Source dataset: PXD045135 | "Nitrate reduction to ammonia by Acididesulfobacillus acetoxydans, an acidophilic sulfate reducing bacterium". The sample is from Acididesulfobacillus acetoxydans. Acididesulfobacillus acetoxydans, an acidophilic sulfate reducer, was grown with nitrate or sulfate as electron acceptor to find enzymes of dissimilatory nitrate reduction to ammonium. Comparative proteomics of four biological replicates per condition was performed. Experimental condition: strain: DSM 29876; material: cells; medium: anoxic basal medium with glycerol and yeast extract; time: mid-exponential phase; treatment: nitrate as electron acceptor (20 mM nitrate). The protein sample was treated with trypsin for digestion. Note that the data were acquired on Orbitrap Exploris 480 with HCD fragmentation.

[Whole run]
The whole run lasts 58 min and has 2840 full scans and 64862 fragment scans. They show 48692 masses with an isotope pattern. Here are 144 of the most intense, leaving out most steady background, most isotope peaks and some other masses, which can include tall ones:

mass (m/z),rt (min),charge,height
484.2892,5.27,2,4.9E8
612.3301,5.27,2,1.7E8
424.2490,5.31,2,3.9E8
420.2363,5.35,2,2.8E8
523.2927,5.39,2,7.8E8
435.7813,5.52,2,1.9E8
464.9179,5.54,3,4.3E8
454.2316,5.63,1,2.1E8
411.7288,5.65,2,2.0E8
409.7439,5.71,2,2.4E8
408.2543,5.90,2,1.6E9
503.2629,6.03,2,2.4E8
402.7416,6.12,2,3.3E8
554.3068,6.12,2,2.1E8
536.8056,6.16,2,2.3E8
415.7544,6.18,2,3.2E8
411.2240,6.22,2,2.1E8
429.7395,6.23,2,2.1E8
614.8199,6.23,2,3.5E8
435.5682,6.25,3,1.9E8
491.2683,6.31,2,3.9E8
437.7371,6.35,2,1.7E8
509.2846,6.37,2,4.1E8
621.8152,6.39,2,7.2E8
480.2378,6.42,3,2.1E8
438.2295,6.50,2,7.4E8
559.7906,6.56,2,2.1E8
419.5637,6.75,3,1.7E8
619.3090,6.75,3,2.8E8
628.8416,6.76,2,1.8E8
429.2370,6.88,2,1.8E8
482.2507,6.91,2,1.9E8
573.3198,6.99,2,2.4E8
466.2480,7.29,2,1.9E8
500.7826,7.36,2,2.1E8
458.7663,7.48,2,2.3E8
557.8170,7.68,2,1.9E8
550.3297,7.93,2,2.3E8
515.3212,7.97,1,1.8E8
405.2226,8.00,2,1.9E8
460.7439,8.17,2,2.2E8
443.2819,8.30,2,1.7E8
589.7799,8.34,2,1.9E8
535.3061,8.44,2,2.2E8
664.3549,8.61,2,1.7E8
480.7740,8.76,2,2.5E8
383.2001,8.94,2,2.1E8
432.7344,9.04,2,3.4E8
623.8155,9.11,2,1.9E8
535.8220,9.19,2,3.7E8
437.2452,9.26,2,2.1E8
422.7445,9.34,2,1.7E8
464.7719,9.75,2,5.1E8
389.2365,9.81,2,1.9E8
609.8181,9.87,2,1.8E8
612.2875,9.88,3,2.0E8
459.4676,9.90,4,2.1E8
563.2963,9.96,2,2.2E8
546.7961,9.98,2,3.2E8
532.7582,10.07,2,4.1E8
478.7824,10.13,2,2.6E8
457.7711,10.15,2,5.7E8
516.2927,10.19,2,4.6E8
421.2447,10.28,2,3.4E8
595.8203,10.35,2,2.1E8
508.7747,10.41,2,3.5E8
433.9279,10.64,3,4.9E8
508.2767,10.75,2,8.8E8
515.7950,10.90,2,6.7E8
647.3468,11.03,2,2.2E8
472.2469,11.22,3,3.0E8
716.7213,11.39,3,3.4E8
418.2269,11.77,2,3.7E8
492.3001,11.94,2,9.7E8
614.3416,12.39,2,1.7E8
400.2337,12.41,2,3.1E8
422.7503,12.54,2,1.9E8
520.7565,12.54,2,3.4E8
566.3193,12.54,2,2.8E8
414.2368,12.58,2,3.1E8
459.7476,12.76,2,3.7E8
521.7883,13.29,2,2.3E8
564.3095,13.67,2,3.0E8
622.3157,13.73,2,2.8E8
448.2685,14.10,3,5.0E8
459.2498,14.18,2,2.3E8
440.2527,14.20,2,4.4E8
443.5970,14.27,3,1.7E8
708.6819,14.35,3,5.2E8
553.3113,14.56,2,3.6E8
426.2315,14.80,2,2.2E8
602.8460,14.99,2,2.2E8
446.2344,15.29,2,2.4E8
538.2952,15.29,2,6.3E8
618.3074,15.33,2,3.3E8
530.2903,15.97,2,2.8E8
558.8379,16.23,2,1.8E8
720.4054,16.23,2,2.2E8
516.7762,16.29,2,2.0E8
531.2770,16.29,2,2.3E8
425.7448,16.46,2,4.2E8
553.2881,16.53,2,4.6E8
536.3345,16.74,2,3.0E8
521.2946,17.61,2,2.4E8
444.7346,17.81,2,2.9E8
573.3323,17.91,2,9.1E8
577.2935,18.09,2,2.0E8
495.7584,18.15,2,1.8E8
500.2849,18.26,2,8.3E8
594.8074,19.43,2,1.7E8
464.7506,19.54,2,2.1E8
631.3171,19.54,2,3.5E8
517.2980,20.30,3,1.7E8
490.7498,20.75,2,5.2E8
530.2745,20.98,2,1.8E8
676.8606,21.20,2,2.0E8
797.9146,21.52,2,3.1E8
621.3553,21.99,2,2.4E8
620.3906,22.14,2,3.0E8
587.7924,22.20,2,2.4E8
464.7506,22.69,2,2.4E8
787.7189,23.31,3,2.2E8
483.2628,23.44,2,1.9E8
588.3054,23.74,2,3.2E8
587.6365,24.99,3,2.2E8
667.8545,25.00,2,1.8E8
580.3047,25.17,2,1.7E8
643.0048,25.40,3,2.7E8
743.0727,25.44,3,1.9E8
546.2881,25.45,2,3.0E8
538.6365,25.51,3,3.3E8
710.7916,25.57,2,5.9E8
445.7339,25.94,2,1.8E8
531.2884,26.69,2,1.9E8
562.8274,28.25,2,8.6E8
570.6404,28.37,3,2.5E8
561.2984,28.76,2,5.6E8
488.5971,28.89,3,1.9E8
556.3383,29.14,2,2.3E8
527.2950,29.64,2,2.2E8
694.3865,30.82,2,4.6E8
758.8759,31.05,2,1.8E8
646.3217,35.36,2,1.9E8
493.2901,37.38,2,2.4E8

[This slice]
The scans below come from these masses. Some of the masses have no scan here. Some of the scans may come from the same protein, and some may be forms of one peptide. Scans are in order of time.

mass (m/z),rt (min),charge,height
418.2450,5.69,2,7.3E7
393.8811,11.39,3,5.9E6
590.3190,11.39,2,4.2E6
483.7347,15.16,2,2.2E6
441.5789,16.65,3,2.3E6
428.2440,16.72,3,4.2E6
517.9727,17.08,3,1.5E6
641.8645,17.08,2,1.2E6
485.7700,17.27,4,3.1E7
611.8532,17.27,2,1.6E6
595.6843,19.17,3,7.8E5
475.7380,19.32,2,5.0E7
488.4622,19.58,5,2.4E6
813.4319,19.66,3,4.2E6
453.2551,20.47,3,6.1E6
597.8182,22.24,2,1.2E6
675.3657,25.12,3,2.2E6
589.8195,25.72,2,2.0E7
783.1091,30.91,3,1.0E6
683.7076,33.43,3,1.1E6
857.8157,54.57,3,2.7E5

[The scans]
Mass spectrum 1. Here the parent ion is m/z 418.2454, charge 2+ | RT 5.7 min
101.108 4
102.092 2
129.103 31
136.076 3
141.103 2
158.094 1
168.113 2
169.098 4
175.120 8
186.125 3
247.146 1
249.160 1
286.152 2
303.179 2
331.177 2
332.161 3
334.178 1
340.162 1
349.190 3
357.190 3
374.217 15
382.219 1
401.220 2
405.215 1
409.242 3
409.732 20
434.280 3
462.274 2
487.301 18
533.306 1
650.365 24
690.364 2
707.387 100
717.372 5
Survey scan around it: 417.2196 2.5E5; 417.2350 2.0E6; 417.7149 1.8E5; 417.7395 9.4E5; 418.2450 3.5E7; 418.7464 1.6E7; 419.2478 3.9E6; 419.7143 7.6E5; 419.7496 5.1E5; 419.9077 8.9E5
Match: KGYIAQR, probability 99%
Fragment ions:
mz,ion
101.108,a1
136.076,imm. Y
158.094,y1-NH3
168.113,b2-H2O
169.098,b2-NH3
175.120,y1
186.125,b2
286.152,y2-NH3
303.179,y2
331.177,b3-H2O
332.161,b3-NH3
334.178,internal-GYI
349.190,b3
357.190,y3-NH3
374.217,y3
405.215,internal-GYIA
409.242,p-H2O++
409.732,p-NH3++
434.280,a4
462.274,b4
487.301,y4
533.306,b5
650.365,y5
690.364,y6-NH3
707.387,y6

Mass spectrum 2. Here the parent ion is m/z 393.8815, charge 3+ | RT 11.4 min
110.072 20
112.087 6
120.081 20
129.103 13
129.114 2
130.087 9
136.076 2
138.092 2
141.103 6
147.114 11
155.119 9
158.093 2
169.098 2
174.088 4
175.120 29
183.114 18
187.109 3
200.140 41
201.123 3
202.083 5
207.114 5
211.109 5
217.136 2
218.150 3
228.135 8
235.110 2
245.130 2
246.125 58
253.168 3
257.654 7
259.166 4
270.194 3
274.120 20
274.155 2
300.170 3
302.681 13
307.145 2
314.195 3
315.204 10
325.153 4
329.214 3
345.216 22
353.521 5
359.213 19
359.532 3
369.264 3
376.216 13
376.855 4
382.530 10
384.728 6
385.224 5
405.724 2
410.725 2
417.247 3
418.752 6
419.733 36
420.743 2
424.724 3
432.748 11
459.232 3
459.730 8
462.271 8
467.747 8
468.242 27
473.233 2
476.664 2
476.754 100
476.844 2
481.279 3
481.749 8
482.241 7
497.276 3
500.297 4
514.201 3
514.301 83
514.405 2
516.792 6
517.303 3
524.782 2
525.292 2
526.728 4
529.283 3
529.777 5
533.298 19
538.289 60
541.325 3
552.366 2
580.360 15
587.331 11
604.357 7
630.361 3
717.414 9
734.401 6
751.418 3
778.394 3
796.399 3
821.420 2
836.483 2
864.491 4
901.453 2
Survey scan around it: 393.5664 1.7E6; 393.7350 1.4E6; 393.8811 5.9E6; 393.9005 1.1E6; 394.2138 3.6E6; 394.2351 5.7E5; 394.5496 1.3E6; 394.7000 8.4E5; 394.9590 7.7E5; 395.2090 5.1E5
Match: NLNSFSSVRR, probability 99%
Fragment ions:
mz,ion
112.087,imm. R-NH3
120.081,imm. F
129.114,imm. R
158.093,y1-NH3
175.120,y1
200.140,a2
211.109,b2-NH3
228.135,b2
259.166,y4++
302.681,y5++
314.195,y2-NH3
325.153,b3-NH3
376.216,y6++
410.725,y7-H2O++
419.733,y7++
467.747,y8-H2O++
468.242,y8-NH3++
476.754,y8++
500.297,y4-NH3
524.782,y9-NH3++
533.298,y9++
587.331,y5-NH3
604.357,y5
734.401,y6-NH3
751.418,y6
Likely interfering peptide: IRVPGGHFPAK [z=3] - y1 147.114, y2 218.150, b2 270.194, y3 315.204, b3 369.264, y4 462.271, b6 580.360, b7 717.414, b8 864.491

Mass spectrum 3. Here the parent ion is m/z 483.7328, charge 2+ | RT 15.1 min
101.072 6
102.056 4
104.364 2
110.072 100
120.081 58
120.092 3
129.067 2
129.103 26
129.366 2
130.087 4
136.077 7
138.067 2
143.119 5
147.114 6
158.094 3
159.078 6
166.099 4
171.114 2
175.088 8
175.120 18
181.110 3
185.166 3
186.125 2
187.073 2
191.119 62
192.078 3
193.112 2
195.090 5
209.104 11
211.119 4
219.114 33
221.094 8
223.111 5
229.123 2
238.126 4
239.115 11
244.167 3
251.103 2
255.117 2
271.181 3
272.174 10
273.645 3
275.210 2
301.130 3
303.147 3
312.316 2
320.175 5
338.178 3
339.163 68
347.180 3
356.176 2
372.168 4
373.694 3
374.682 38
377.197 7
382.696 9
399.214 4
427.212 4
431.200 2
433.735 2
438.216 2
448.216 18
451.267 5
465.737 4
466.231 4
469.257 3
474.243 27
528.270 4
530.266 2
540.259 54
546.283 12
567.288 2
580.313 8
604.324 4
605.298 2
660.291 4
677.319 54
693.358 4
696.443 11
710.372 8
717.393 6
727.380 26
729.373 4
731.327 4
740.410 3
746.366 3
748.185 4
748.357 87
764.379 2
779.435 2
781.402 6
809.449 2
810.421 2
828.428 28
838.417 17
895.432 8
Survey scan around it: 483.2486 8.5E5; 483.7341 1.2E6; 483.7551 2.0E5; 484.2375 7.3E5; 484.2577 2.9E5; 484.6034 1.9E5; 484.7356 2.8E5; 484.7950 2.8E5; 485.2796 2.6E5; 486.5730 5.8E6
Match: AFAHYRW[Oxidation], probability 90%
Fragment ions:
mz,ion
110.072,imm. H
120.081,imm. F
136.077,imm. Y
181.110,internal-AH-CO
191.119,a2
209.104,internal-AH
219.114,b2
221.094,y1
301.130,internal-HY
320.175,internal-YR
339.163,y4++
356.176,internal-FAH
372.168,internal-AHY
373.694,b6++
374.682,y5++
377.197,y2
399.214,a4
427.212,b4
448.216,y6++
528.270,internal-AHYR
540.259,y3
660.291,y4-NH3
677.319,y4
731.327,y5-NH3
748.357,y5
895.432,y6

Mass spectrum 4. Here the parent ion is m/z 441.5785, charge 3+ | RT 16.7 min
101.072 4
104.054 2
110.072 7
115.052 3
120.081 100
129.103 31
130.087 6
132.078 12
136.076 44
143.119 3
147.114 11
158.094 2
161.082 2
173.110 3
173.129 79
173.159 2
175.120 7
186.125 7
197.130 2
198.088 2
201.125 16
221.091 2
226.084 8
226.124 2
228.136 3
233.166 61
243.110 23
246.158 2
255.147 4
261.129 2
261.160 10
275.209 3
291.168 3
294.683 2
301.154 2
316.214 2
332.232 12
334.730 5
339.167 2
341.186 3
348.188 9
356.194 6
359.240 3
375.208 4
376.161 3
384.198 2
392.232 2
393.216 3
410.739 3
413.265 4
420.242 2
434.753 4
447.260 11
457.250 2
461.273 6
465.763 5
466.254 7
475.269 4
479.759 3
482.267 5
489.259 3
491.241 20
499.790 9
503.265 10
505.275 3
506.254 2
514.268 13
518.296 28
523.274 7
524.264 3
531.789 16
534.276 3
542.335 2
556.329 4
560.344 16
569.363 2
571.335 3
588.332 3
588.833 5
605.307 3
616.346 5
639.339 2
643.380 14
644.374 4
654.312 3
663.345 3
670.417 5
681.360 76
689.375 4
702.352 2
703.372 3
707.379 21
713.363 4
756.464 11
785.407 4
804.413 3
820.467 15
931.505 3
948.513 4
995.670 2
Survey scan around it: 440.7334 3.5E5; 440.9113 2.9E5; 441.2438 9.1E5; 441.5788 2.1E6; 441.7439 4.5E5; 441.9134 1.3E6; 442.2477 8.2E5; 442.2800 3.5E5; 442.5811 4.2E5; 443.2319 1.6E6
Match: FINQIM[Oxidation]LDGKK, probability 99%
Fragment ions:
mz,ion
101.072,imm. Q
104.054,imm. M
120.081,imm. F
129.103,y1-H2O
130.087,y1-NH3
147.114,y1
233.166,a2
261.160,b2
275.209,y2
301.154,internal-DGK
332.232,y3
356.194,internal-INQ
375.208,b3
410.739,y7++
447.260,y4
465.763,y8-H2O++
466.254,y8-NH3++
475.269,a4
499.790,y9-CH4SO++
503.265,b4
523.274,y9-NH3++
531.789,y9++
542.335,y5-H2O
556.329,y10-CH4SO++
560.344,y5
588.332,y10++
588.833,y10++ 13C
616.346,b5
643.380,y6-CH4SO
689.375,y6-H2O
707.379,y6
756.464,y7-CH4SO
820.467,y7
931.505,y8-NH3
948.513,y8
Likely interfering peptide: SLYGLGGSK [z=2] - b2 201.125, y3 291.168, y4 348.188, y5 461.273, y6 518.296, y7 681.360

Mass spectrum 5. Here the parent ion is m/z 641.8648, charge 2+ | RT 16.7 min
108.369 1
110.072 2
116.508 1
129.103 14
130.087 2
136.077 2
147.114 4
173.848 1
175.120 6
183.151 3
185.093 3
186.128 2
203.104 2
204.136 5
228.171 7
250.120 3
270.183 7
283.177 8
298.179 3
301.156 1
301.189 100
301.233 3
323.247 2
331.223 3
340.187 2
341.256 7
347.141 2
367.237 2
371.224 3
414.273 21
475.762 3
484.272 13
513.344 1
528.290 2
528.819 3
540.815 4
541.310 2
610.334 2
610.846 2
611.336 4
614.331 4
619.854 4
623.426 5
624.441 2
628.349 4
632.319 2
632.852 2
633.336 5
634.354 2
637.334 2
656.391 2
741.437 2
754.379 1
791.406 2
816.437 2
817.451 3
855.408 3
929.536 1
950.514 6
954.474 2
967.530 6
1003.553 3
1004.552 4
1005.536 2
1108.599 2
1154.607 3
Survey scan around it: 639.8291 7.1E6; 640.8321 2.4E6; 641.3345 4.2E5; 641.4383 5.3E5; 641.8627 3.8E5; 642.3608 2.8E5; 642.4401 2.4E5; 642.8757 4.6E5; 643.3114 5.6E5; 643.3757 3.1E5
Match: TTLPELPAERR, probability 99%
Fragment ions:
mz,ion
175.120,y1
185.093,b2-H2O
203.104,b2
298.179,b3-H2O
331.223,y2
340.187,internal-LPE
371.224,y6++
475.762,y8-NH3++
484.272,y8++
540.815,y9++
610.334,y5-H2O
611.336,y5-NH3
628.349,y5
632.852,p-H2O++
741.437,y6
950.514,y8-NH3
967.530,y8
1108.599,b10

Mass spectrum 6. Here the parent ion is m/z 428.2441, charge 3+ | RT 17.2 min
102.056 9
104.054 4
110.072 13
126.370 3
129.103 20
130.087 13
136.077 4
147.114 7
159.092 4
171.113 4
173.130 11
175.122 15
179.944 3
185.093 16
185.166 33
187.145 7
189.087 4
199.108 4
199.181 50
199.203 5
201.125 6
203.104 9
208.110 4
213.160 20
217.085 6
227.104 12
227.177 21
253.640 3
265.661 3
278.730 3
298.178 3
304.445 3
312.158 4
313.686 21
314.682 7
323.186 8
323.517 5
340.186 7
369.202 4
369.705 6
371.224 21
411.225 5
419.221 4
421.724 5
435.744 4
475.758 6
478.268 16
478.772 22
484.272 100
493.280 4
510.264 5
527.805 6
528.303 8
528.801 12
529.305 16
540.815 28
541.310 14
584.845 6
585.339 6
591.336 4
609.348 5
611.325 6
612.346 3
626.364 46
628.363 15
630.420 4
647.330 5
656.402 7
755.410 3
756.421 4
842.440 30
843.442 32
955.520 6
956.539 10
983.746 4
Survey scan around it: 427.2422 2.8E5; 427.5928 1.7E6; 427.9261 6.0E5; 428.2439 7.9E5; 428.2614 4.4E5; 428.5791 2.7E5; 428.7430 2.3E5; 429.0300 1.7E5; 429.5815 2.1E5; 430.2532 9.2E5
Same neutral mass as scan 5, at another charge. Recurring here: scan 5's b2, y1, y5, y6++, y8++ and y9++.
Match: TTLPELPAERR, probability 99%
Fragment ions:
mz,ion
102.056,imm. E
175.122,y1
185.093,b2-H2O
203.104,b2
298.178,b3-H2O
314.682,y5++
323.186,y8+++
340.186,internal-LPE
371.224,y6++
411.225,internal-ELPA
435.744,y7++
475.758,y8-NH3++
484.272,y8++
540.815,y9++
591.336,y10++
611.325,y5-NH3
628.363,y5

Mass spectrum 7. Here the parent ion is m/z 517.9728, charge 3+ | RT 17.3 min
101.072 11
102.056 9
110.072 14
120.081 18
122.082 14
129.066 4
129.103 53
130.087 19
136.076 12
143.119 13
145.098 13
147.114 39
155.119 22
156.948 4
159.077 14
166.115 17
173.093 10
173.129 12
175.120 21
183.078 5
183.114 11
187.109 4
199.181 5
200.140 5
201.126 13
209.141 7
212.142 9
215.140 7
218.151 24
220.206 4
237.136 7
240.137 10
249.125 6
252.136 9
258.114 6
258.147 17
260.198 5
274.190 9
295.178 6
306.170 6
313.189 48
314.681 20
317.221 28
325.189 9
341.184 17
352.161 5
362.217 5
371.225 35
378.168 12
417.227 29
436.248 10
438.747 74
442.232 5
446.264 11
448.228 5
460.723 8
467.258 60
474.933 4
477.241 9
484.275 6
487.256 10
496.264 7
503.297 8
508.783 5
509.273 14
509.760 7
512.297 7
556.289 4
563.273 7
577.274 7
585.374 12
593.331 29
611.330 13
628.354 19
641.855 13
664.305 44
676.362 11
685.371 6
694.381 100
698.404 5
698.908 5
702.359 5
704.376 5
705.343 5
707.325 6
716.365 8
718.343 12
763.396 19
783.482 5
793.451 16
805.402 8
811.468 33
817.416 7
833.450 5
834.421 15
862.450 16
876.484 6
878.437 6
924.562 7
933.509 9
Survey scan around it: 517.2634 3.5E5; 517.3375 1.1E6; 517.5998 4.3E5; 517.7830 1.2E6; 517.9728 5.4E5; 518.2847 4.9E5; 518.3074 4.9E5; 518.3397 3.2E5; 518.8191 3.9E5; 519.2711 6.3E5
Compared with scan 5, this peptide measures about 269.18 Da heavier. Recurring here: that scan's y1, y5, y6++ and y8++.
Match: IRTTLPELPAERR, probability 99%
Fragment ions:
mz,ion
102.056,imm. E
166.115,y2++
175.120,y1
306.170,y5-NH3++
314.681,y5++
362.217,y6-H2O++
371.225,y6++
484.275,y8++
512.297,p-NH3+++
585.374,b5
611.330,y5-NH3
628.354,y5
641.855,y11++
783.482,a7
793.451,b7-H2O
811.468,b7
924.562,b8
Likely interfering peptide: TGLSLTESAR [z=2] - b2 159.077, y6 676.362, y7 763.396, y8 876.484, y9 933.509

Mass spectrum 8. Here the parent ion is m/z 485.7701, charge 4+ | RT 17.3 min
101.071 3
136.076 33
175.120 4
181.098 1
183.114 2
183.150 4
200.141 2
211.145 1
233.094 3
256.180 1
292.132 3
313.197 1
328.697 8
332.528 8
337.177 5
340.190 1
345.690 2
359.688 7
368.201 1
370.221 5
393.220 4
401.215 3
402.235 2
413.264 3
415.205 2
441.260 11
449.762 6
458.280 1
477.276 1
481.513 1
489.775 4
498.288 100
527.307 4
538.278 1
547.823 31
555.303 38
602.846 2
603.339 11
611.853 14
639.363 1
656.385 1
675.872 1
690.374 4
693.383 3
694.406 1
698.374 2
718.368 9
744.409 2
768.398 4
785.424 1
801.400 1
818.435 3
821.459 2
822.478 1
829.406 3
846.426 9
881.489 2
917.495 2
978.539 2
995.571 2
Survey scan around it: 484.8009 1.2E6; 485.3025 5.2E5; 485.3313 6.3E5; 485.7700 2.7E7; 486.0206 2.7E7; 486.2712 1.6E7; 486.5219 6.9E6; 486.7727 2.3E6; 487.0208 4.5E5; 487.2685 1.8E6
Match: RVGGANYQVPIEVRPER, probability 99%
Fragment ions:
mz,ion
101.071,imm. Q
136.076,imm. Y
175.120,y1
183.150,internal-PI-CO
211.145,internal-PI
256.180,b2
292.132,internal-YQ
313.197,b3
328.697,y5++
332.528,y8+++
340.190,internal-PIE
359.688,b7++
370.221,b4
393.220,y6++
401.215,y3
413.264,a5
415.205,b8-NH3++
441.260,b5
449.762,y7++
481.513,p-NH3++++
489.775,y8-NH3++
498.288,y8++
527.307,a6
538.278,b6-NH3
547.823,y9++
555.303,b6
602.846,y10-H2O++
603.339,y10-NH3++
611.853,y10++
639.363,y5-NH3
656.385,y5
690.374,a7
693.383,y11++
718.368,b7
768.398,y6-NH3
785.424,y6
818.435,a8
829.406,b8-NH3
846.426,b8
881.489,y7-NH3
978.539,y8-NH3
995.571,y8

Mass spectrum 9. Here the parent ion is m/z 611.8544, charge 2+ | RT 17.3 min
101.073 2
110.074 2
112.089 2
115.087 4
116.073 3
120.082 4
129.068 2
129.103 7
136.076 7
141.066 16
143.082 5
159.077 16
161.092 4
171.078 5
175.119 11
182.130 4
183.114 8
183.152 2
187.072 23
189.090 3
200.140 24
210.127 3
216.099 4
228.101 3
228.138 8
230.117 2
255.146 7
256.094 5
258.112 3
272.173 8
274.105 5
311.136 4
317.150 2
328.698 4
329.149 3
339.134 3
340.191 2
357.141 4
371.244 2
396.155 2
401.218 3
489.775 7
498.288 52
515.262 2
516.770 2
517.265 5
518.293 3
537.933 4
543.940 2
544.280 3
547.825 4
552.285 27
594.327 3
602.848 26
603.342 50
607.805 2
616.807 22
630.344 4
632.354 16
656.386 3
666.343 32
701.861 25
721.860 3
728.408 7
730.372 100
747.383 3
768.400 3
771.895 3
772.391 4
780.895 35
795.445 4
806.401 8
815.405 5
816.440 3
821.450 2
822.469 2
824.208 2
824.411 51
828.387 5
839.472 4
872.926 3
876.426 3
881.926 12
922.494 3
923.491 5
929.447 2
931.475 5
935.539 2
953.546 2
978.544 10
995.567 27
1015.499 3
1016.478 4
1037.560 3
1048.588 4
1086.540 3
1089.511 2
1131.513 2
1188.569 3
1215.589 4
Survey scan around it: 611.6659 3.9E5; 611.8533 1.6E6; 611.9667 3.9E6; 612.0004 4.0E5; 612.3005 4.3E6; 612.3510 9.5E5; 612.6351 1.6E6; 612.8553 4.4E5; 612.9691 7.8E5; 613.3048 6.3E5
Against scan 8, this peptide measures about 717.36 Da lighter. The two peak together, so the shorter may have broken off the longer in the ion source. Shared peaks include scan 8's y1, y3, y5, y5++, y8, y8++ and y9++.
Match: QVPIEVRPER, probability 70% or QVPIEVREPR, probability 20%
Fragment ions (first sequence):
mz,ion
101.073,a1
112.089,imm. R-NH3
175.119,y1
200.140,a2
210.127,b2-H2O
228.138,b2
328.698,y5++
340.191,internal-PIE
401.218,y3
489.775,y8-NH3++
498.288,y8++
547.825,y9++
602.848,p-H2O++
603.342,p-NH3++
656.386,y5
768.400,y6-NH3
978.544,y8-NH3
995.567,y8
1048.588,b9

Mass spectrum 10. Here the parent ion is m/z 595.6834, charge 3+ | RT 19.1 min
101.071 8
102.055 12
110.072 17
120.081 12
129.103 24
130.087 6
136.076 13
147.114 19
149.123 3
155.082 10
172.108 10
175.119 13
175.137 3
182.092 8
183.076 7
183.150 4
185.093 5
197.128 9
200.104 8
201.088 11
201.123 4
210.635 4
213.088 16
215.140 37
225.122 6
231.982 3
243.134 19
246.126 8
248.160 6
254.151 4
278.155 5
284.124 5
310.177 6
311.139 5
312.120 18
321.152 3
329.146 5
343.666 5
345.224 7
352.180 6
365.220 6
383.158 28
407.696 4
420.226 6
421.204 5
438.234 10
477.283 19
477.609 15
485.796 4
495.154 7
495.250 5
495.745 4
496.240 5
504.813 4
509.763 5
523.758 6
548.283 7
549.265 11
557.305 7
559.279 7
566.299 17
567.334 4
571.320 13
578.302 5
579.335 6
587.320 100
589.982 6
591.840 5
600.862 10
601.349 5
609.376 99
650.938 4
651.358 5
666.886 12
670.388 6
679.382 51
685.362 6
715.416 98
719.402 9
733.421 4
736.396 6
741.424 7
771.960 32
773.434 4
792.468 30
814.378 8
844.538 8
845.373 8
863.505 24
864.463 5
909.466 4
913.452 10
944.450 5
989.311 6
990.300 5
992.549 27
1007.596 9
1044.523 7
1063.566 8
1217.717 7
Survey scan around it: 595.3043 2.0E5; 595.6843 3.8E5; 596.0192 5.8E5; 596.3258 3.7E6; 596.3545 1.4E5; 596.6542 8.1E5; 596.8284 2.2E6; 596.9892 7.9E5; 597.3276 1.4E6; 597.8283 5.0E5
Match: EILPDPIYKNRVVTK, probability 99%
Fragment ions:
mz,ion
102.055,a1
129.103,y1-H2O
130.087,y1-NH3
136.076,imm. Y
147.114,y1
215.140,a2
225.122,b2-H2O
243.134,b2
248.160,y2
600.862,y10-NH3++
609.376,y10++
666.886,y11++
715.416,y12++
771.960,y13++
844.538,y7
1007.596,y8
1217.717,y10

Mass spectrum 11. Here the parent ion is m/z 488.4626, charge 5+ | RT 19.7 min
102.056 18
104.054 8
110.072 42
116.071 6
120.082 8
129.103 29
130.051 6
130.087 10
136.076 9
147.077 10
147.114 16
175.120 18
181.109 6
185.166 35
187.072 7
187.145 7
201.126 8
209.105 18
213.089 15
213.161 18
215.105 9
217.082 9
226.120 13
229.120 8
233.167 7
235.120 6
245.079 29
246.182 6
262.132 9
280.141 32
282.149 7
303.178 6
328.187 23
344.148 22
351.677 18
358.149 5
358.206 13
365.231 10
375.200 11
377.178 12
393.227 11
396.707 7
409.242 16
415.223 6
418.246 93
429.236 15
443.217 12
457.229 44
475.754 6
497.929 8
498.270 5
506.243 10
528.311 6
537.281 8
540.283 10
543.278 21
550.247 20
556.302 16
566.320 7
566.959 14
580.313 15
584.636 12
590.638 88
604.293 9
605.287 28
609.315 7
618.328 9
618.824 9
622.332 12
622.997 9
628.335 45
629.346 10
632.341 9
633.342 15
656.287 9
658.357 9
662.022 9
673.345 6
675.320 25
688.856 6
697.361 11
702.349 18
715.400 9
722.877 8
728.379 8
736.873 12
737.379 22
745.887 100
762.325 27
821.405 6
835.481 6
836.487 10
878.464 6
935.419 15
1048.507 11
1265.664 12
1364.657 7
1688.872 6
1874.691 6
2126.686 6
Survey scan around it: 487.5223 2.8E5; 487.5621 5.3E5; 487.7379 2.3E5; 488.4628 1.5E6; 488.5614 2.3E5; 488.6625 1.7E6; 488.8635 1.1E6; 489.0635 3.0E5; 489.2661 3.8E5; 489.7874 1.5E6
Match: IVDEVLAAHPQSVEDFRAGKEK, probability 99%
Fragment ions:
mz,ion
102.056,imm. E
110.072,imm. H
120.082,imm. F
129.103,y1-H2O
130.087,y1-NH3
147.114,y1
181.109,internal-AH-CO
185.166,a2
201.126,internal-EV-CO
209.105,internal-AH
213.161,b2
215.105,internal-VD
217.082,internal-DE-CO
226.120,internal-PQ
229.120,internal-EV
235.120,internal-HP
245.079,internal-DE
280.141,internal-AAH
328.187,b3
344.148,internal-VDE
393.227,internal-LAAH
409.242,y7-H2O++
418.246,y7++
429.236,a4
443.217,internal-VDEV
457.229,b4
475.754,y8++
540.283,y9++
543.278,y14+++
556.302,b5
566.959,y15+++
590.638,y16+++
628.335,y17+++
656.287,internal-PQSVED
688.856,y12-NH3++
697.361,y12++
736.873,y13-H2O++
737.379,y13-NH3++
745.887,y13++
835.481,y7
1265.664,y11

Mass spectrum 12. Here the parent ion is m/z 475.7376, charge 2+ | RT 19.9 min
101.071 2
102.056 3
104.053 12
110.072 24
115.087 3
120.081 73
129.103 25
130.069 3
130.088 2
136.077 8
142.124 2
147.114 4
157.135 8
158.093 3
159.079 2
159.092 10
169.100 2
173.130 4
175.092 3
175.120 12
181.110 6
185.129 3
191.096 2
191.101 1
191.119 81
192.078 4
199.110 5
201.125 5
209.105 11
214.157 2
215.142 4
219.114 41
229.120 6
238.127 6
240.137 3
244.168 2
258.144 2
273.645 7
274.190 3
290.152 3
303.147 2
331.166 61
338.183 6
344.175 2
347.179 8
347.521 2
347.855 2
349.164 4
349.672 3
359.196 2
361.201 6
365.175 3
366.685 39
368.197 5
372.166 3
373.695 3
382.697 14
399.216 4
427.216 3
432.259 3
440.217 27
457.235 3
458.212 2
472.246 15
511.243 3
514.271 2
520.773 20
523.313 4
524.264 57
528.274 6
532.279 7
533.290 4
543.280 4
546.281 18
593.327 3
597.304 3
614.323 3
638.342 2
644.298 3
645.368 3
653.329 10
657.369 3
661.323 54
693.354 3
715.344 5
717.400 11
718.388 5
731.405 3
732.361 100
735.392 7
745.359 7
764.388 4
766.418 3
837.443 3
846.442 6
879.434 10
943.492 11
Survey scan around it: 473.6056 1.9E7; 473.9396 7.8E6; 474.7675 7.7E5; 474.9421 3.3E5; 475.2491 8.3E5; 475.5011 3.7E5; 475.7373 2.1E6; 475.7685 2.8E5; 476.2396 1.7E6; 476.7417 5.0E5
Compared with scan 3, the neutral mass is about 15.99 Da lighter. Shared peaks include scan 3's b2, b4 and b6++. Shifted by that mass, divided by the ion's charge: that scan's y2 to 361.201, y3 to 524.264, y4 to 661.323, y4++ to 331.166, y5 to 732.361.
Match: AFAHYRW, probability 99%
Fragment ions:
mz,ion
110.072,imm. H
120.081,imm. F
136.077,imm. Y
159.092,imm. W
181.110,internal-AH-CO
191.119,a2
209.105,internal-AH
219.114,b2
290.152,b3
331.166,y4++
344.175,y2-NH3
361.201,y2
365.175,b6-NH3++
366.685,y5++
372.166,internal-AHY
373.695,b6++
399.216,a4
427.216,b4
440.217,y6++
457.235,internal-HYR
524.264,y3
528.274,internal-AHYR
644.298,y4-NH3
661.323,y4
715.344,y5-NH3
732.361,y5
879.434,y6

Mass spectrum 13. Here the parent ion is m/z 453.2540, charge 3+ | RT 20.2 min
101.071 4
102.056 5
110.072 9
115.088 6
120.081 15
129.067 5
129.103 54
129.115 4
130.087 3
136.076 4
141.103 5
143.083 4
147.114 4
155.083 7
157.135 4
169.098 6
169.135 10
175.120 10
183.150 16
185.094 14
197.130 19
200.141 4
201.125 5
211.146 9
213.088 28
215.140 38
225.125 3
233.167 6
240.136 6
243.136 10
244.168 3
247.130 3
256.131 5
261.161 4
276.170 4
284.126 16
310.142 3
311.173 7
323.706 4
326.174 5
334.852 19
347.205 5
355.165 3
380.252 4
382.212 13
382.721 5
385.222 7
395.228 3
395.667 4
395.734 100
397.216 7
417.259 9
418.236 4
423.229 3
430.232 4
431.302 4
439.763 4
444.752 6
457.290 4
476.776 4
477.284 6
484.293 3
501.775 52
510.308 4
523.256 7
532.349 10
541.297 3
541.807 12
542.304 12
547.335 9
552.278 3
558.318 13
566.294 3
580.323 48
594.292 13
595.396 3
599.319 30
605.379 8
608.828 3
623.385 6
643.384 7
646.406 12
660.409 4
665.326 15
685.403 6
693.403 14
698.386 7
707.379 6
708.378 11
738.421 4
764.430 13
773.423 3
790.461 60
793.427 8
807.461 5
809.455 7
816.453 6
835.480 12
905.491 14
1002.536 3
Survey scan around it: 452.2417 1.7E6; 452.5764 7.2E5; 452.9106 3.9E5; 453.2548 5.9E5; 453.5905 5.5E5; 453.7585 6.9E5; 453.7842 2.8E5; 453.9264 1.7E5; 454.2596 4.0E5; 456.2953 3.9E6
Relative to scan 10, the neutral mass is about 427.29 Da lighter. Shared peaks include that scan's b2. Moved by the same mass, divided by the ion's charge: that scan's y7 to 417.259 (y3 here), y10++ to 395.734 (y6++ here), y12++ to 501.775 (y8++ here), y13++ to 558.318 (y9++ here).
Match: EILPDPIYKNR, probability 90%
Fragment ions:
mz,ion
102.056,a1
129.115,imm. R
136.076,imm. Y
175.120,y1
215.140,a2
225.125,b2-H2O
243.136,b2
310.142,internal-PDP
326.174,internal-LPD
334.852,y8+++
347.205,y5++
395.734,y6++
417.259,y3
423.229,internal-LPDP
501.775,y8++
558.318,y9++
580.323,y4
693.403,y5
790.461,y6
905.491,y7
1002.536,y8

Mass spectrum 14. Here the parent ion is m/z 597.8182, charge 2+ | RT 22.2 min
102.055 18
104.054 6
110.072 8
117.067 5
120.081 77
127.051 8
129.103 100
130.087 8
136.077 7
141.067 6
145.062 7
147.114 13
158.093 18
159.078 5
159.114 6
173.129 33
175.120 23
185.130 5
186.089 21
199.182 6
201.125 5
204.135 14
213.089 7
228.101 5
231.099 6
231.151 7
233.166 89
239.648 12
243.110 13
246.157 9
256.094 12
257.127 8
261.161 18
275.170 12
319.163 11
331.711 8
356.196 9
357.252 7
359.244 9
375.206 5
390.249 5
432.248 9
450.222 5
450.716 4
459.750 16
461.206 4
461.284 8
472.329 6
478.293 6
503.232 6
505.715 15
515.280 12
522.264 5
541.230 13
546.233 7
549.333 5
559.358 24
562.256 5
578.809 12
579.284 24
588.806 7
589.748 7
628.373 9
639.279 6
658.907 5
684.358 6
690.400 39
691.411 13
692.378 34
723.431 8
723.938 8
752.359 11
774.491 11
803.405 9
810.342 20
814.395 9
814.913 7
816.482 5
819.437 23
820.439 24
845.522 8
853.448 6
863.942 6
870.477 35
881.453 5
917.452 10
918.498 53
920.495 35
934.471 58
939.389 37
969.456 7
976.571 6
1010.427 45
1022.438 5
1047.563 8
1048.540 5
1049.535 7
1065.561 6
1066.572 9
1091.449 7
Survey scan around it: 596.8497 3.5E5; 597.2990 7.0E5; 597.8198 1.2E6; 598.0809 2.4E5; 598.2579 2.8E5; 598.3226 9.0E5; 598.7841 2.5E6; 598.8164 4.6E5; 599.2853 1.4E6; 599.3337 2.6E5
Against scan 4, the neutral mass is about 128.09 Da lighter. The peaks in common include that scan's b2, b3 and y1. Shifted by that mass: scan 4's y3 to 204.135 (y2 here), y4 to 319.163 (y3 here), y5 to 432.248 (y4 here), y6 to 579.284 (y5 here).
Match: FINQIM[Oxidation]LDGK, probability 99%
Fragment ions:
mz,ion
104.054,imm. M
120.081,imm. F
129.103,y1-H2O
130.087,y1-NH3
147.114,y1
204.135,y2
233.166,a2
261.161,b2
319.163,y3
356.196,internal-INQ
375.206,b3
432.248,y4
503.232,internal-NQIM[Oxidation]
515.280,y9-H2O++
562.256,y5-NH3
579.284,y5
588.806,p-H2O++
628.373,y6-CH4SO
803.405,y7-NH3
870.477,y8-CH4SO
917.452,y8-NH3
934.471,y8
1047.563,y9

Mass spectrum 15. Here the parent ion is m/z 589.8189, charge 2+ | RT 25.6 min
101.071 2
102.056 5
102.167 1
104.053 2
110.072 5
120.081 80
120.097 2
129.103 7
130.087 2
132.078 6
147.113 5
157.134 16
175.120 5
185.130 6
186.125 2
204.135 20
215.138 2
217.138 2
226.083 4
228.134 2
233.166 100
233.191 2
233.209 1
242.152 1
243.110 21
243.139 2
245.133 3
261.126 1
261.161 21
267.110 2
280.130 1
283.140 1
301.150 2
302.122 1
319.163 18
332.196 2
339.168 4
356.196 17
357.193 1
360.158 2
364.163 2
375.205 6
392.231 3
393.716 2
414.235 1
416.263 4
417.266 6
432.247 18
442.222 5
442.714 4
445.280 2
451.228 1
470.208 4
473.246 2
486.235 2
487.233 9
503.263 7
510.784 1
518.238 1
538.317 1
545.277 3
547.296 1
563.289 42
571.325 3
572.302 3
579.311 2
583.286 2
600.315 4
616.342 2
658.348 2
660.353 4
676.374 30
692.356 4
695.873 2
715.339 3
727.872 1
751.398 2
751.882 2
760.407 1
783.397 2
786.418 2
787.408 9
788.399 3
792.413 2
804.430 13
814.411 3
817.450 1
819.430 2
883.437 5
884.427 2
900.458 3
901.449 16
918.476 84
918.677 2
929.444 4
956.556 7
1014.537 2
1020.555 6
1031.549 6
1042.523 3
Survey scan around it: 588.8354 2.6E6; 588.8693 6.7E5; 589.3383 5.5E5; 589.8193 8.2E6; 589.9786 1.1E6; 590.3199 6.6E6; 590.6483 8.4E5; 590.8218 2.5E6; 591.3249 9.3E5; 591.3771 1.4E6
Compared with scan 14, this peptide measures about 16.00 Da lighter. Shared peaks include scan 14's b2, b3, y1, y2, y3 and y4. Moved by the same mass: that scan's y5 to 563.289, y8 to 918.476.
Match: FINQIMLDGK, probability 99%
Fragment ions:
mz,ion
101.071,imm. Q
104.053,imm. M
120.081,imm. F
129.103,y1-H2O
130.087,y1-NH3
147.113,y1
186.125,y2-H2O
204.135,y2
217.138,internal-IM-CO
228.134,internal-IN
233.166,a2
242.152,internal-QI
243.110,internal-NQ
245.133,internal-IM
261.161,b2
301.150,y3-H2O
319.163,y3
356.196,internal-INQ
357.193,b3-H2O
360.158,internal-MLD
375.205,b3
393.716,y7-H2O++
414.235,y4-H2O
432.247,y4
451.228,y8-NH3++
473.246,internal-IMLD
486.235,b4-NH3
487.233,internal-NQIM
503.263,b4
545.277,y5-H2O
563.289,y5
616.342,b5
676.374,y6
786.418,y7-H2O
787.408,y7-NH3
804.430,y7
900.458,y8-H2O
901.449,y8-NH3
918.476,y8
1014.537,y9-NH3

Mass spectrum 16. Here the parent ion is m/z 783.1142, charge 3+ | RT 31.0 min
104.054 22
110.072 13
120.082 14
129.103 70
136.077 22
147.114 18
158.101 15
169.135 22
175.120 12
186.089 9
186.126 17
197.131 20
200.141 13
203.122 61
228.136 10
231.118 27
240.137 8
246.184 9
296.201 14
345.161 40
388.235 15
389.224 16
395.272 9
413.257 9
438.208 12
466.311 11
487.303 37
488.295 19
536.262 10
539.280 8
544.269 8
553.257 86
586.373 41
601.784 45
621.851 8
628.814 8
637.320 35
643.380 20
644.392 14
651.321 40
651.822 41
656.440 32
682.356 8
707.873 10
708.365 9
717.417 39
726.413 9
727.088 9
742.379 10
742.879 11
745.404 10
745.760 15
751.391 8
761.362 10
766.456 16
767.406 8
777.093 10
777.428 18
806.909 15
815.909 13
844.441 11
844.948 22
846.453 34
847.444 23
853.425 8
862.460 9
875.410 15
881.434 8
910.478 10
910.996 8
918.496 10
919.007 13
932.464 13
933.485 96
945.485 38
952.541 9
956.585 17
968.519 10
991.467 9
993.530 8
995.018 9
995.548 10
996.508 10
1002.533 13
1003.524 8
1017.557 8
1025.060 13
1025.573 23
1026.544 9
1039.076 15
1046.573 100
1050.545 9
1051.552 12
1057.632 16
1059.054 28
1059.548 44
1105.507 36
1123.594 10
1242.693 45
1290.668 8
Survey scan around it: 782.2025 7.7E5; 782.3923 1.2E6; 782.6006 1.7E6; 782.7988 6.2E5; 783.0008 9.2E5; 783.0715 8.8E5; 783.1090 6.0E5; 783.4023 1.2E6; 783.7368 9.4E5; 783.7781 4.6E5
Match: IGKNVLEEMYLTGKDPSLIVK, probability 90%
Fragment ions:
mz,ion
104.054,imm. M
129.103,y1-H2O
136.077,imm. Y
147.114,y1
246.184,y2
413.257,b4
637.320,b11-NH3++
656.440,y6
777.093,p-H2O+++
777.428,p-NH3+++
846.453,b15++
918.496,y16++
956.585,y9
995.018,b18++
996.508,b9-H2O
1025.060,y18++
1051.552,b19++
1057.632,y10
1290.668,b11
Likely interfering peptide: MVNIAMHGHNPVLSEMVVAAAR [z=3] - y1 175.120, b2 231.118, b3 345.161, y4 388.235, y5 487.303, y6 586.373, y7 717.417, y9 933.485, b9 991.467, y10 1046.573, b10 1105.507, y12 1242.693

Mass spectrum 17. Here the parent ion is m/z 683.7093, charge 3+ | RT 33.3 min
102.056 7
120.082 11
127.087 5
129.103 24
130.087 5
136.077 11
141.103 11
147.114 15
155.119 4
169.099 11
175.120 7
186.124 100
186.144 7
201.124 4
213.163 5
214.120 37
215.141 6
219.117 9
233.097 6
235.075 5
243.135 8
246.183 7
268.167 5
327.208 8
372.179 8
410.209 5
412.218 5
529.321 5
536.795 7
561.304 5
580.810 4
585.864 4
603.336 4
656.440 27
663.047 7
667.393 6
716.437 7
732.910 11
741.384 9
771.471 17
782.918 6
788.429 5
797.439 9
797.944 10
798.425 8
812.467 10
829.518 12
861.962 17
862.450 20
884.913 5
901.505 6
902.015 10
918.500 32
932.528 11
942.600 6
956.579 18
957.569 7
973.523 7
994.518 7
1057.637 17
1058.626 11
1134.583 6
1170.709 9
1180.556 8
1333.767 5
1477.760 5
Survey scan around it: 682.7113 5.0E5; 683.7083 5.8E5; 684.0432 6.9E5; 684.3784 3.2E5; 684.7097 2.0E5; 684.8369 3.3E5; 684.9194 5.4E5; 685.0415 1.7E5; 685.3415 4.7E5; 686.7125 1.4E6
Relative to scan 16, the neutral mass is about 298.21 Da lighter. Shared peaks include that scan's y1, y2, y6, y9, y10 and y16++.
Match: NVLEEMYLTGKDPSLIVK, probability 99%
Fragment ions:
mz,ion
102.056,imm. E
129.103,y1-H2O
130.087,y1-NH3
136.077,imm. Y
147.114,y1
186.124,a2
201.124,internal-SL
213.163,internal-VL
214.120,b2
215.141,internal-LT
243.135,internal-LE
246.183,y2
327.208,b3
372.179,internal-LEE
529.321,y10++
585.864,y11++
656.440,y6
667.393,y12++
732.910,y13++
771.471,y7
788.429,y14-H2O++
797.439,y14++
797.944,y14++ 13C
861.962,y15++
918.500,y16++
956.579,y9
1057.637,y10
1170.709,y11
1333.767,y12

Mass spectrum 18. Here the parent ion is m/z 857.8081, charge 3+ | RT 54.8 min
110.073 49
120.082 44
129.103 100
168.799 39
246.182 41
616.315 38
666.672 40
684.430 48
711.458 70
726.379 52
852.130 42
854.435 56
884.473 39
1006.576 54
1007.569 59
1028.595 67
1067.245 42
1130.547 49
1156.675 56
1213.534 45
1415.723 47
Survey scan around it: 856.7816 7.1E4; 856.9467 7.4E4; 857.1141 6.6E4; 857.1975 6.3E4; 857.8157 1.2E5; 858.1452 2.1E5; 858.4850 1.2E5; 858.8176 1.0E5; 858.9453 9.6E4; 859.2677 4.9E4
Match: TGRDPVEVFETALKNVMPVLEVK, probability 90%
Fragment ions:
mz,ion
120.082,imm. F
129.103,y1-H2O
246.182,y2
684.430,y6
852.130,p-NH3+++
854.435,b8
1028.595,y9
1130.547,b10
1156.675,y10
1415.723,b13

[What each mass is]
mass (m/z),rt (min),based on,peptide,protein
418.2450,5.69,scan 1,KGYIAQR,rpsG
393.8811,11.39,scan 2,NLNSFSSVRR,gatB
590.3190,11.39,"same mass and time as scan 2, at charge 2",NLNSFSSVRR,gatB
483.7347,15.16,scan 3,AFAHYRW[Oxidation],rpsG
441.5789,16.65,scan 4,FINQIM[Oxidation]LDGKK,rpsG
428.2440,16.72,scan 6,TTLPELPAERR,gatB
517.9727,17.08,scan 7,IRTTLPELPAERR,gatB
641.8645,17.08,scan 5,TTLPELPAERR,gatB
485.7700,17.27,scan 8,RVGGANYQVPIEVRPER,rpsG
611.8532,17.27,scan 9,QVPIEVRPER (uncertain),"rpsG, if the peptide is right"
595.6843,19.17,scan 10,EILPDPIYKNRVVTK,rpsG
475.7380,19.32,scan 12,AFAHYRW,rpsG
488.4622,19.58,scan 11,IVDEVLAAHPQSVEDFRAGKEK,gatB
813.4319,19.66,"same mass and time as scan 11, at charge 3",IVDEVLAAHPQSVEDFRAGKEK,gatB
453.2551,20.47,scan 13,EILPDPIYKNR,rpsG
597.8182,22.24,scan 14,FINQIM[Oxidation]LDGK,rpsG
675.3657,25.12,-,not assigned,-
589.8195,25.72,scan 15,FINQIMLDGK,rpsG
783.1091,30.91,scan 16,IGKNVLEEMYLTGKDPSLIVK,gatB
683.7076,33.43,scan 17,NVLEEMYLTGKDPSLIVK,gatB
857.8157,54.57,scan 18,TGRDPVEVFETALKNVMPVLEVK,rpsG

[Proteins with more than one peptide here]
- Scans 1, 3, 4, 8, 10, 12, 13, 14, 15 and 18: 8 peptides of Small ribosomal subunit protein uS7 (rpsG, A0A8S0XVA0). These scans cover residues 4-36, 54-76, 79-95 and 150-156 of its 156 residues. Scan 9 may belong here too.
- Scans 2, 5, 6, 7, 11, 16 and 17: 6 peptides of Aspartyl/glutamyl-tRNA(Asn/Gln) amidotransferase subunit B (gatB, A0A8S0WQ50). These scans cover residues 223-232, 298-310, 394-414 and 430-451 of its 482 residues.